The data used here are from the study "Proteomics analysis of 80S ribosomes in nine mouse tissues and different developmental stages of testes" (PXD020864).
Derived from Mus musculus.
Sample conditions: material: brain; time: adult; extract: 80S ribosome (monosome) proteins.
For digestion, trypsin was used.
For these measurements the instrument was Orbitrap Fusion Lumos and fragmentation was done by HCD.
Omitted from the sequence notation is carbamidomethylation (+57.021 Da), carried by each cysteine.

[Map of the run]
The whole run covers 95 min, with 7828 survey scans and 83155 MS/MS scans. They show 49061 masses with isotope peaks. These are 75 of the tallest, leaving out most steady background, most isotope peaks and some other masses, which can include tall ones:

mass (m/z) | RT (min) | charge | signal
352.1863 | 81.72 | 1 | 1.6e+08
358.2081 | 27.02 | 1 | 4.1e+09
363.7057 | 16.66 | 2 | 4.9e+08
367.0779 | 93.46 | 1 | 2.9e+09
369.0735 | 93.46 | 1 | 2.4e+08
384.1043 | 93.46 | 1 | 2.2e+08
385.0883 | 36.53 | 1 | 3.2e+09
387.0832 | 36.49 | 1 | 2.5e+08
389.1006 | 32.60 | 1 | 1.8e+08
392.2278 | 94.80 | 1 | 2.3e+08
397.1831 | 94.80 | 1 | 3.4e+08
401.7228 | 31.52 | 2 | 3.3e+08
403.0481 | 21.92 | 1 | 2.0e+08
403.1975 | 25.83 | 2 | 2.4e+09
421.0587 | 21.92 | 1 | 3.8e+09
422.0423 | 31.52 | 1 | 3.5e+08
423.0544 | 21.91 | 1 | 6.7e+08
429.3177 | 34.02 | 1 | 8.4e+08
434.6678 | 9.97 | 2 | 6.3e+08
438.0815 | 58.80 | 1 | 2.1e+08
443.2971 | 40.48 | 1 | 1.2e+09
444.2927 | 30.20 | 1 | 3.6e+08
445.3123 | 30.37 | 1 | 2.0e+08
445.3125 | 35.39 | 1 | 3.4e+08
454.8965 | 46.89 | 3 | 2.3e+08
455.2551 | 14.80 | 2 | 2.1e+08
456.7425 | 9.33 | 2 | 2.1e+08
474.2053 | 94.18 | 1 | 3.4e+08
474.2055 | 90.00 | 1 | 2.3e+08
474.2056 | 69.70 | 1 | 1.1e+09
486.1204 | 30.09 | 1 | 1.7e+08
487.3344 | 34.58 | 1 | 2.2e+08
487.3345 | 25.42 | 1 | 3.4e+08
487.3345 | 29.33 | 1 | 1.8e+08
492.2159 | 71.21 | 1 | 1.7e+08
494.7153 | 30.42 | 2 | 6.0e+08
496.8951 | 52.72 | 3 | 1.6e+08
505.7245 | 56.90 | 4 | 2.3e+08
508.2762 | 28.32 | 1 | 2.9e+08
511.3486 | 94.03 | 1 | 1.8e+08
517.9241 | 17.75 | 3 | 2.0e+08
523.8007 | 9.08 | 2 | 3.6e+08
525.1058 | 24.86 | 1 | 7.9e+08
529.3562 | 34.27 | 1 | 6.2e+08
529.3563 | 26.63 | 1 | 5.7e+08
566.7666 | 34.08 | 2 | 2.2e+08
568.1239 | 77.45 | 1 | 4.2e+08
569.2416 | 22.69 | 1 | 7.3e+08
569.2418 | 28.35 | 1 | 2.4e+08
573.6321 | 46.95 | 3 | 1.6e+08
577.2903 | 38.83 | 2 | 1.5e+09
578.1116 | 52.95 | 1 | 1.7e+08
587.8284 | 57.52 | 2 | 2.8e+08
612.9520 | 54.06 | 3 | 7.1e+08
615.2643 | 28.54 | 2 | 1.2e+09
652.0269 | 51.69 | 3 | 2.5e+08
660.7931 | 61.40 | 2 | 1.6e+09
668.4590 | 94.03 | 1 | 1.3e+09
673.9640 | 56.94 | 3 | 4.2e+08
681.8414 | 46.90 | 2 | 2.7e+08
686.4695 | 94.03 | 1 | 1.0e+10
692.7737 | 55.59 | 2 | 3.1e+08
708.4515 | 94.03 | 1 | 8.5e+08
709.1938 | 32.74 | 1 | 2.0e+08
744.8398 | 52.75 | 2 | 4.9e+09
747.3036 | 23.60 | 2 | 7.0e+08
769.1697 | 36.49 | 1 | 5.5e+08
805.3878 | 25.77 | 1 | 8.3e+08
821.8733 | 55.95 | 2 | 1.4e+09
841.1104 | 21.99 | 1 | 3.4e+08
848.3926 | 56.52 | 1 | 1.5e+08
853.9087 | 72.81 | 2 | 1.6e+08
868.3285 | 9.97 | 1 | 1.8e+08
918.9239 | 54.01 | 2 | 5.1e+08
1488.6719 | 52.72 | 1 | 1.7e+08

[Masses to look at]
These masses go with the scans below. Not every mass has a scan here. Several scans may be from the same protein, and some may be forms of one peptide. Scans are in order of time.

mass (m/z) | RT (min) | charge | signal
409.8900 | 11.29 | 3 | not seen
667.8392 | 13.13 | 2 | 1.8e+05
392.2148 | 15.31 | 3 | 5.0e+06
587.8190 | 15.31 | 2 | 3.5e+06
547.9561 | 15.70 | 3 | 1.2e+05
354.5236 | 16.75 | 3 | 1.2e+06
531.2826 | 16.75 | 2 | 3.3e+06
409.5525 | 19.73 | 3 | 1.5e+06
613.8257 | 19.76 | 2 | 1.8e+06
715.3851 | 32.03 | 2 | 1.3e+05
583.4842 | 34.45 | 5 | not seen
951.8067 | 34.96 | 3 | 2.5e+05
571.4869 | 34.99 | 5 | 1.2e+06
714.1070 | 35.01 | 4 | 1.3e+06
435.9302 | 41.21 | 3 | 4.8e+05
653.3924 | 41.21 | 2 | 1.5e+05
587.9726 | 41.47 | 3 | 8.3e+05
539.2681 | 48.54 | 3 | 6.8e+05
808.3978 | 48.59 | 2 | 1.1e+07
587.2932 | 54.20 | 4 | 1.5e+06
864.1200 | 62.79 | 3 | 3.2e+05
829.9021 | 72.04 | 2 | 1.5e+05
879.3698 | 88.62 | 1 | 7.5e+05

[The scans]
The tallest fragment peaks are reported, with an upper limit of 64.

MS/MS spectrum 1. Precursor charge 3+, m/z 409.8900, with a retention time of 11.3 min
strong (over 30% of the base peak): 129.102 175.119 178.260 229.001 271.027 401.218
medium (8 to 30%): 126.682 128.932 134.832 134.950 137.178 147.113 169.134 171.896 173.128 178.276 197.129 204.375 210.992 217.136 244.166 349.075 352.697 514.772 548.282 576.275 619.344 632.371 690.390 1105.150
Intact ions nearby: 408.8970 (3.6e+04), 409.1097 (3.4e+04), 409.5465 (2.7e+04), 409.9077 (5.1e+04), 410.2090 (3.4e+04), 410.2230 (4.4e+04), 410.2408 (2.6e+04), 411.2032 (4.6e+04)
Leading candidate: no peptide assigned

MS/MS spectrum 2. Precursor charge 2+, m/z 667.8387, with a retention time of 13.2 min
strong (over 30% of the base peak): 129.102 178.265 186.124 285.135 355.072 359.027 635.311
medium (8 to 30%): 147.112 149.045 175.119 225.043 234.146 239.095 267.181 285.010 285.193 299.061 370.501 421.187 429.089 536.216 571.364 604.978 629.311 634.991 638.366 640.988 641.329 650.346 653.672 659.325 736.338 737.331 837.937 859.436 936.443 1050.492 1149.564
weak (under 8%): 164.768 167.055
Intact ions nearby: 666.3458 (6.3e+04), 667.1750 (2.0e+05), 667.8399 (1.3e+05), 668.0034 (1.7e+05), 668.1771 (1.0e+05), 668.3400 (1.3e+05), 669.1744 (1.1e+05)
Leading candidate: GKVNSITVDNCK
Chance of being right: 0.99
Runners-up: none in contention
Peak annotations:
- y1-H2O, 129.102
- b2, 186.124
- y9, 1050.492
- y10, 1149.564
- b3-H2O, 267.181
- y6, 736.338
- y3, 421.187
- y4, 536.216
- precursor-NH3++, 659.325
- y8, 936.443
- b3, 285.193
- y1, 147.112

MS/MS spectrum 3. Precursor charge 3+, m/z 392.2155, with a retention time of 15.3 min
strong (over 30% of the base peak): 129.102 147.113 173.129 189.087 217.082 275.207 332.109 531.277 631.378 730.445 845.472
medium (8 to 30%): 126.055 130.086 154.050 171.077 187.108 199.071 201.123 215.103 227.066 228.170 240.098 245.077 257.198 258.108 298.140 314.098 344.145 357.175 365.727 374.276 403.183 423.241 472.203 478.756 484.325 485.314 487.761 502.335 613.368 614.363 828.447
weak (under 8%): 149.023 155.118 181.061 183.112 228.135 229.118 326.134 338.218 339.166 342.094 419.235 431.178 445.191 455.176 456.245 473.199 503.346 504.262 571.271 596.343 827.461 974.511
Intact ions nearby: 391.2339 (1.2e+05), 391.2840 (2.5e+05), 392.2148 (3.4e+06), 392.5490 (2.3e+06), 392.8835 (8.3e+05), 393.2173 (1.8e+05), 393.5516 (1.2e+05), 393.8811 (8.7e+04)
Leading candidate: LSEDVEQVKK
Chance of being right: 0.99
Runners-up: none in contention
Peak annotations:
- y7, 845.472
- int. SE-CO, 189.087
- y5, 631.378
- int. SE, 217.082
- int. SED, 332.109
- y1-H2O, 129.102
- y2, 275.207
- y6, 730.445
- y9++, 531.277
- a2, 173.129
- y1, 147.113
- y8-H2O++, 478.756
- int. DV-CO, 187.108
- y4, 502.335
- b2, 201.123
- y3, 374.276
- int. EQ, 258.108
- int. DVEQ, 472.203
- y1-NH3, 130.086
- y5-H2O, 613.368
- y7++, 423.241
- int. ED, 245.077
- int. VEQ, 357.175
- int. SE-H2O, 199.071
- int. ED-H2O, 227.066
- int. VK, 228.170
- y6++, 365.727
- y4-H2O, 484.325
- int. EDV, 344.145
- y7-NH3, 828.447
- y8++, 487.761
- int. DV, 215.103
- int. EQ-H2O, 240.098
- int. SED-H2O, 314.098
- y2-H2O, 257.198
- int. EDV-H2O, 326.134
- int. SEDV, 431.178
- y7-H2O, 827.461
- y8, 974.511
- int. VEQV, 456.245
- b4, 445.191
- b2-H2O, 183.112
- int. VEQ-H2O, 339.166
- int. VE, 229.118
- int. QV, 228.135

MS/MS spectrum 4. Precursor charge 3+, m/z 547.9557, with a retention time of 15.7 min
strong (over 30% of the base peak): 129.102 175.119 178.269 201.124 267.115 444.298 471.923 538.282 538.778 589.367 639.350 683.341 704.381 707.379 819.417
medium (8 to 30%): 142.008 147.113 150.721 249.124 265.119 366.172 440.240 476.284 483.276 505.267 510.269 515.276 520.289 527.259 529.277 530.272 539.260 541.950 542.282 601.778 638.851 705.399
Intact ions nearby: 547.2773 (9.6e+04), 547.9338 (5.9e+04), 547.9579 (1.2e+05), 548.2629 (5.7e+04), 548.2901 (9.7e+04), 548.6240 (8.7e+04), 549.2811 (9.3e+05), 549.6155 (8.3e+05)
Leading candidate: DLHSKNKDDLTLSR
Chance of being right: 0.99
Runners-up: none in contention
Peak annotations:
- y1, 175.119
- y12+++, 471.923
- y11++ iso1, 639.350
- y12++, 707.379
- y5, 589.367
- y6, 704.381
- y7, 819.417
- a2, 201.124
- y11++, 638.851
- y4, 476.284
- b9++, 527.259
- precursor-NH3+++, 542.282
- b3, 366.172
- precursor-H2O+++, 541.950

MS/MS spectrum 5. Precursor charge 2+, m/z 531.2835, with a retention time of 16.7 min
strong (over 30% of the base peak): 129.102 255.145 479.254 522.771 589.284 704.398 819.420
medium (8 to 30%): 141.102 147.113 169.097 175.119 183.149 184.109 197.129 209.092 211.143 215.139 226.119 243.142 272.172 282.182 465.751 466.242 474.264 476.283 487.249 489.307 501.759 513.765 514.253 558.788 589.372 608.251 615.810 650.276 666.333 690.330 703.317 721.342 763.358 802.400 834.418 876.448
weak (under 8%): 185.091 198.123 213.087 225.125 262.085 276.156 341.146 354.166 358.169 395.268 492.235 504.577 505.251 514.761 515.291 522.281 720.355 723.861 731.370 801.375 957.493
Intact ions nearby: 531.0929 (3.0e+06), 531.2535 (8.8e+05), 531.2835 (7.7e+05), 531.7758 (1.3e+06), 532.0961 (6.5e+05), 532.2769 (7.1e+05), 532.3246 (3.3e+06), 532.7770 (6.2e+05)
Against scan 4, the neutral mass is about 580.29 Da lighter. Recurring here: scan 4's y1, y4, y5, y6 and y7.
Leading candidate: NKDDLTLSR
Chance of being right: 0.99
Runners-up: none in contention
Peak annotations:
- y7, 819.420
- precursor-NH3++, 522.771
- y6, 704.398
- b2-NH3, 226.119
- y1, 175.119
- y5, 589.372
- y8++, 474.264
- y4, 476.283
- y7-NH3, 802.400
- b2, 243.142
- y8-NH3++, 465.751
- b3, 358.169
- b3-NH3, 341.146
- precursor-H2O++, 522.281

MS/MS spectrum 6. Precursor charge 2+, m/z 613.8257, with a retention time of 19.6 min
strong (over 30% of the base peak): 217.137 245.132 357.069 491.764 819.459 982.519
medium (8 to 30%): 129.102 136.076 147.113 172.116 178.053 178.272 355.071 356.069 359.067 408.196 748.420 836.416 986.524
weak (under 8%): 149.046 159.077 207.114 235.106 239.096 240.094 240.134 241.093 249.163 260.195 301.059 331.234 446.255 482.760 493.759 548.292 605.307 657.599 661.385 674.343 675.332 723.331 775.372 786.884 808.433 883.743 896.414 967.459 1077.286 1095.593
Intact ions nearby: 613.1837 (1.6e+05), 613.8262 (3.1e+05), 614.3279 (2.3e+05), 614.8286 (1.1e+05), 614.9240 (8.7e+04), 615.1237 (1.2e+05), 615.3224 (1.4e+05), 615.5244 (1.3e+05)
Leading candidate: MIYASSKDAIK
Chance of being right: 0.99
Runners-up: none in contention
Peak annotations:
- a2, 217.137
- y9, 982.519
- y9++, 491.764
- b2, 245.132
- y8, 819.459
- y7, 748.420
- y1, 147.113
- imm(Y), 136.076
- b3, 408.196
- y1-H2O, 129.102
- y4, 446.255
- y6, 661.385
- y10, 1095.593
- precursor-NH3++, 605.307
- y3, 331.234
- b9, 967.459
- b8, 896.414
- y9-H2O++, 482.760
- int. YA, 235.106
- int. AS, 159.077
- y2, 260.195
- int. YA-CO, 207.114

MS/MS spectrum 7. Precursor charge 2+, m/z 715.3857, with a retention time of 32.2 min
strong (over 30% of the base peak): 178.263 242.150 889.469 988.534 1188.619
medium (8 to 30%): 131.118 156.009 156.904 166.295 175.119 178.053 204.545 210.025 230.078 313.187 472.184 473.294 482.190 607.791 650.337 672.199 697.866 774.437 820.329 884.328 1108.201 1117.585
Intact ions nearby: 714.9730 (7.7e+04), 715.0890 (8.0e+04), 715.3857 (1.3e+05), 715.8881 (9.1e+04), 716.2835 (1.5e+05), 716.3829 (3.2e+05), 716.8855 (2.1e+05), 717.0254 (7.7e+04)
Leading candidate: LQAEVDEVVGSKR
Chance of being right: 0.99
Runners-up: none in contention
Peak annotations:
- y11, 1188.619
- b2, 242.150
- y8, 889.469
- y9, 988.534
- y10, 1117.585
- y1, 175.119
- y7, 774.437
- y12-NH3++, 650.337
- b3, 313.187

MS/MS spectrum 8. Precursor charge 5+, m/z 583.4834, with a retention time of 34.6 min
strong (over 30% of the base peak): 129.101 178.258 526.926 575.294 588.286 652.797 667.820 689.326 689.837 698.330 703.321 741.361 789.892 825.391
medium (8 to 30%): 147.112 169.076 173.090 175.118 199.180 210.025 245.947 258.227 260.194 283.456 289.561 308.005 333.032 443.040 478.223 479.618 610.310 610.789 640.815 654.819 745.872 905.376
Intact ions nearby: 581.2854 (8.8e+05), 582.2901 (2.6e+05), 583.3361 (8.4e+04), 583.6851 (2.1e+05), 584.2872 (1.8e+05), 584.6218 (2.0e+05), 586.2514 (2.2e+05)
Leading candidate: KDEGKAPHWTSASLTEAAAHPHSPEMK
Chance of being right: 0.90
Runners-up: none in contention
Peak annotations:
- y11++, 588.286
- y7, 825.391
- y13++, 703.321
- b13-H2O++, 689.326
- y1-H2O, 129.101
- b13++, 698.330
- y12++, 652.797
- b12++, 654.819
- b14-H2O++, 745.872
- b11-NH3++, 610.789
- y1, 147.112

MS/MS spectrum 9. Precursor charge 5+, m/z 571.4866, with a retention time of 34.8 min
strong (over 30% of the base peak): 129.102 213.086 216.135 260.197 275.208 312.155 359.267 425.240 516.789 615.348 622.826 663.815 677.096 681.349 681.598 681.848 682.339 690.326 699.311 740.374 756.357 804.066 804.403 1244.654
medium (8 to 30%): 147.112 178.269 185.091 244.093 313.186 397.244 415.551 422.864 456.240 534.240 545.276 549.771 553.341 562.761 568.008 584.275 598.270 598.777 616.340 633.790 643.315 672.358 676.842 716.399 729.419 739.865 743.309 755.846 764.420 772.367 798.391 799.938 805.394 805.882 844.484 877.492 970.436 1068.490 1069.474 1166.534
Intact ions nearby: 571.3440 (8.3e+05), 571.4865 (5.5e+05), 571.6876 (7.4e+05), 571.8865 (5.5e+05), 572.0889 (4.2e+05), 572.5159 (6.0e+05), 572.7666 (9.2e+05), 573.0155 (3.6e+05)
Leading candidate: MPSKPGEDFEHAALVPDTSKTPQDKK
Chance of being right: 0.90
Runners-up: none in contention
Peak annotations:
- int. VPD, 312.155
- y1-H2O, 129.102
- y22+++ iso1, 804.403
- y11++, 622.826
- int. LVPD, 425.240
- y22+++, 804.066
- y2, 275.208
- y9++, 516.789
- y5, 615.348
- b13++, 699.311
- y11, 1244.654
- y6, 716.399
- int. PSK, 313.186
- y1, 147.112
- b15++, 805.394
- y11+++, 415.551
- y12++, 672.358
- b14++, 755.846
- y25^5, 545.276
- y14++, 764.420
- y15++, 799.938
- y7, 844.484

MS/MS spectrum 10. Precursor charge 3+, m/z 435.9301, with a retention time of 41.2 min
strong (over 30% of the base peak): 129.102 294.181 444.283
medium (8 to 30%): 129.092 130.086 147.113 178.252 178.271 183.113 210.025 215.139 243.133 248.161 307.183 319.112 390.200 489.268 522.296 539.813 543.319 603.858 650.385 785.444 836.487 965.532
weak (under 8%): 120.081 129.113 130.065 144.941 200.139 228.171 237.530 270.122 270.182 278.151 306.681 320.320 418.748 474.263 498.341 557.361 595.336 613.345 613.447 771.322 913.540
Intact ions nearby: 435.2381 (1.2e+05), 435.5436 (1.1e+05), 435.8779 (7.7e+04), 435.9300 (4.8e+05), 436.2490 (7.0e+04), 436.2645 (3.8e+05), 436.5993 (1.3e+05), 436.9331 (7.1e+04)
Leading candidate: VKIESVKLDFK
Chance of being right: 0.99
Runners-up: none in contention
Peak annotations:
- y1-H2O, 129.102
- y2, 294.181
- y1, 147.113
- y9++, 539.813
- y10++, 603.858
- y7, 836.487
- y8, 965.532
- y5, 650.385
- y1-NH3, 130.086
- y4, 522.296
- b2, 228.171
- imm(F), 120.081
- y7++, 418.748
- y8-H2O++, 474.263

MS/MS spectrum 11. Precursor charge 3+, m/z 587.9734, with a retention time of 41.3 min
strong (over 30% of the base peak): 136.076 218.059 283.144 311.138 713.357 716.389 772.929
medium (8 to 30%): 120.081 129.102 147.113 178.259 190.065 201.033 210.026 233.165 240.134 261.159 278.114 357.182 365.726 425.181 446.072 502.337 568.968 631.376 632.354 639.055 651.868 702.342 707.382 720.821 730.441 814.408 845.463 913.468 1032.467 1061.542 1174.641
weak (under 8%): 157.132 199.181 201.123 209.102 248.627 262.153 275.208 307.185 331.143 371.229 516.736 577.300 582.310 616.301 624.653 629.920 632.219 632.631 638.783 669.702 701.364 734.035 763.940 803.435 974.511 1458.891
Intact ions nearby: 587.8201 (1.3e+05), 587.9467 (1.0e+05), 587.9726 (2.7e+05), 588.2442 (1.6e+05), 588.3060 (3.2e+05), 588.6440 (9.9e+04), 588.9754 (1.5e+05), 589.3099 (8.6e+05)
Compared with scan 3, this peptide measures about 587.27 Da heavier. Recurring here: that scan's y1, y2, y4, y5, y6, y6++, y7 and y8. Moved by the same mass: that scan's b4 to 1032.467 (b9 here).
Leading candidate: GCIEKLSEDVEQVKK
Chance of being right: 0.99
Runners-up: none in contention
Peak annotations:
- b2, 218.059
- y13++, 772.929
- y12++, 716.389
- y1-H2O, 129.102
- y5, 631.376
- y9, 1061.542
- b9, 1032.467
- y11++, 651.868
- y14+++, 568.968
- y1, 147.113
- y7, 845.463
- y6++, 365.726
- y4, 502.337
- a2, 190.065
- y6, 730.441
- y10, 1174.641
- y12-H2O++, 707.382
- b6, 701.364
- y2, 275.208
- int. IEK, 371.229
- b3, 331.143
- y8, 974.511
- y5-H2O++, 307.185
- b9++, 516.736
Further peaks fit a co-eluting peptide: LFVTPPEGSAR/2 at m/z 587.32, with b2 261.159, y6 616.301, y7 713.357, y8 814.408, y9 913.468

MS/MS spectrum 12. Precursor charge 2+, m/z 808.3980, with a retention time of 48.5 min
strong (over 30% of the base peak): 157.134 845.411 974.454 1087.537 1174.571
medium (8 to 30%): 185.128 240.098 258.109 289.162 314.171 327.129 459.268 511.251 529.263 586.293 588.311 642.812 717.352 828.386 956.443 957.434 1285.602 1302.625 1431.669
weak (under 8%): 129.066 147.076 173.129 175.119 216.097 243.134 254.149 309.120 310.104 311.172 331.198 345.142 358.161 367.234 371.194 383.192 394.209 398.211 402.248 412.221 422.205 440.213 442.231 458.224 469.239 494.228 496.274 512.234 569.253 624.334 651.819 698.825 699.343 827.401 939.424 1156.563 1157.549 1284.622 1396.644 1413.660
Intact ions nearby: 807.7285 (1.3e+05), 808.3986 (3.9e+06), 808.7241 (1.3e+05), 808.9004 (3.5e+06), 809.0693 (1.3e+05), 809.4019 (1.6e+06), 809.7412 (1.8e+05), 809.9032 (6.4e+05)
Leading candidate: AIEQSIEQEEGLNR
Chance of being right: 0.99
Runners-up: none in contention
Peak annotations:
- y8, 974.454
- y10, 1174.571
- y9, 1087.537
- y7, 845.411
- a2, 157.134
- y6, 717.352
- b2, 185.128
- y4, 459.268
- y11, 1302.625
- y12, 1431.669
- y5, 588.311
- int. EQ-H2O, 240.098
- int. EQ, 258.109
- int. EQS-H2O, 327.129
- y8-H2O, 956.443
- y11-H2O++, 642.812
- y2, 289.162
- b3, 314.171
- y11-NH3, 1285.602
- b5, 529.263
- y7-NH3, 828.386
- y8-NH3, 957.434
- b5-H2O, 511.251
- y1, 175.119
- y12-H2O, 1413.660
- b4, 442.231
- y10-H2O, 1156.563
- int. IE, 243.134
- y7-H2O, 827.401
- b6-H2O, 624.334
- int. EQS, 345.142
- int. IEQ, 371.194
- int. QS, 216.097
- y11-H2O, 1284.622
- y3, 402.248
- y6-H2O, 699.343
- b5-NH3, 512.234
- y11++, 651.819
- int. IEQS, 458.224

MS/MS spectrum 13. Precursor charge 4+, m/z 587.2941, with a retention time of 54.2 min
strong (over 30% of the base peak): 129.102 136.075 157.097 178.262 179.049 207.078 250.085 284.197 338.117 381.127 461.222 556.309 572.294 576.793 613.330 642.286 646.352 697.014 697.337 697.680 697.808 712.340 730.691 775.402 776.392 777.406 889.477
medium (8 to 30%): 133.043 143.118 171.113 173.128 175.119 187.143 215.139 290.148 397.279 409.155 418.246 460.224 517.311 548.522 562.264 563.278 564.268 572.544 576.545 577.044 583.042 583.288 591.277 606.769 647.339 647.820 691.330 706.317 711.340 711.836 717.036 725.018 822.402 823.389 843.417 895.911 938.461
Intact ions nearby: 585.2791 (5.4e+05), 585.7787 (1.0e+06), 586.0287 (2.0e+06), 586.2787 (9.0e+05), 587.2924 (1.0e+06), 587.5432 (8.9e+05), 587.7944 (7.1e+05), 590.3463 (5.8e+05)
Leading candidate: LTGIK[Carbamyl]HELQANCYEEVKDR
Chance of being right: 0.45
Runners-up: [Carbamyl]-LTGIKHELQANCYEEVKDR (0.35); something unlisted (0.20)
Peak annotations for the leading candidate:
- y6, 775.402
- y10++, 642.286
- y5, 646.352
- y7-NH3++, 461.222
- y11-NH3++, 697.808
- imm(Y), 136.075
- y1, 175.119
- y14++, 895.911
- precursor-NH3++++ iso1, 583.288
- precursor-NH3++++, 583.042
- y4, 517.311
- y7, 938.461
- y3, 418.246
- b2, 215.139
- y9++, 606.769
- y11++, 706.317
- y2, 290.148
- a2, 187.143
- imm(C(cam)), 133.043
- y17+++, 711.340

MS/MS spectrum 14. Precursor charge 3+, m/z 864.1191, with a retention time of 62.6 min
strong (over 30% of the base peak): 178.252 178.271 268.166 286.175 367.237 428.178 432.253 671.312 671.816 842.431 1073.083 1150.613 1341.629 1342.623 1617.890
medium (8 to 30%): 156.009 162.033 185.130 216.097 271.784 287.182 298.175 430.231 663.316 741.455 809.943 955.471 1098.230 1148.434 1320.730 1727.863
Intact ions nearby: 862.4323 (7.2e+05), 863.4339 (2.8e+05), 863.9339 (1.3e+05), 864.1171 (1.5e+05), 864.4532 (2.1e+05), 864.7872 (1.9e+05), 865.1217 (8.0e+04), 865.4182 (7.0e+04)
Leading candidate: QSTEPSIVMPSIGLSAEPPAPKEPK
Chance of being right: 0.90
Runners-up: none in contention
Peak annotations:
- y16, 1617.890
- y11, 1150.613
- y8++, 432.253
- b4-H2O, 428.178
- y21++, 1073.083
- b8, 842.431
- int. PSI, 298.175
- b9-H2O, 955.471
- y13, 1320.730
- b17, 1727.863
- b2, 216.097

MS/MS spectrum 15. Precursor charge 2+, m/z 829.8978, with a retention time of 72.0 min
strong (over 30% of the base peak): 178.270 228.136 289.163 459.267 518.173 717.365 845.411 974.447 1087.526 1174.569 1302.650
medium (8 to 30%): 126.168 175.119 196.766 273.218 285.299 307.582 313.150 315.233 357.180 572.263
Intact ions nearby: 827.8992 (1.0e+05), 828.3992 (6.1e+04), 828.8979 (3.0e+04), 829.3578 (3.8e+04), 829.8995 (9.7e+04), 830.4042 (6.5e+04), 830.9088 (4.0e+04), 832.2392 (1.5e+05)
Relative to scan 12, the neutral mass is about 43.00 Da heavier. Shared peaks include that scan's y2, y4, y6, y7, y8, y9, y10 and y11. Shifted by that mass: scan 12's b3 to 357.180, b5 to 572.263.
Leading candidate: [Carbamyl]-AIEQSIEQEEGLNR
Chance of being right: 0.85
Runners-up: something unlisted (0.15)
Peak annotations:
- y8, 974.447
- y10, 1174.569
- y11, 1302.650
- y9, 1087.526
- y7, 845.411
- y6, 717.365
- y4, 459.267
- b2, 228.136
- y2, 289.163
- y1, 175.119
- b3, 357.180
- b5, 572.263

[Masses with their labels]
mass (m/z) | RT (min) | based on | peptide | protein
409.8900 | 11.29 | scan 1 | unknown | -
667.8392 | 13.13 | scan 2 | GKVNSITVDNCK | Cap2
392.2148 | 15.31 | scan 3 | LSEDVEQVKK | Stx1b
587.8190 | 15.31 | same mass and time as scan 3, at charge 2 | LSEDVEQVKK | Stx1b
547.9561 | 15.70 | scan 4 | DLHSKNKDDLTLSR | Map2
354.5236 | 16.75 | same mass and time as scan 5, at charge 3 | NKDDLTLSR | Map2
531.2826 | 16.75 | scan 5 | NKDDLTLSR | Map2
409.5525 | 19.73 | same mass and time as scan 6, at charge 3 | MIYASSKDAIK | Cfl1 (or a close relative)
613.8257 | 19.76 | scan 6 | MIYASSKDAIK | Cfl1 (or a close relative)
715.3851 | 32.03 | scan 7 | LQAEVDEVVGSKR | Cyp46a1
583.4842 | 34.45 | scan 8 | KDEGKAPHWTSASLTEAAAHPHSPEMK | Map2
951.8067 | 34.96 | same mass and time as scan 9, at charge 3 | MPSKPGEDFEHAALVPDTSKTPQDKK | Map2
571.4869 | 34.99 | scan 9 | MPSKPGEDFEHAALVPDTSKTPQDKK | Map2
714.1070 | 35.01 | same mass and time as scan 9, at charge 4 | MPSKPGEDFEHAALVPDTSKTPQDKK | Map2
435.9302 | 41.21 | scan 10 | VKIESVKLDFK | Map2
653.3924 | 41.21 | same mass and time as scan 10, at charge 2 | VKIESVKLDFK | Map2
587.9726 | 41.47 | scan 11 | GCIEKLSEDVEQVKK | Stx1b
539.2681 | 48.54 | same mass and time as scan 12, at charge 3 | AIEQSIEQEEGLNR | Stx1b
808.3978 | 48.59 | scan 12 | AIEQSIEQEEGLNR | Stx1b
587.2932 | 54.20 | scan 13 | LTGIK[Carbamyl]HELQANCYEEVKDR (only a guess) | Cfl1, if the peptide is right
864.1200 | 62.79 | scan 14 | QSTEPSIVMPSIGLSAEPPAPKEPK | Map2
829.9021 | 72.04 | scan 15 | [Carbamyl]-AIEQSIEQEEGLNR | Stx1b
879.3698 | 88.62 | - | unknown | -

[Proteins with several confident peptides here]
- Scans 3, 11, 12 and 15: 3 peptides of Syntaxin-1B (Stx1b, P61264). These scans cover residues 41-55 and 94-107 of its 288 residues.
- Scans 4, 5, 8, 9, 10 and 14: 6 peptides of Microtubule-associated protein 2 (Map2, P20357). These scans cover residues 6-32, 184-209, 237-261, 673-686 and 1724-1734 of its 1828 residues.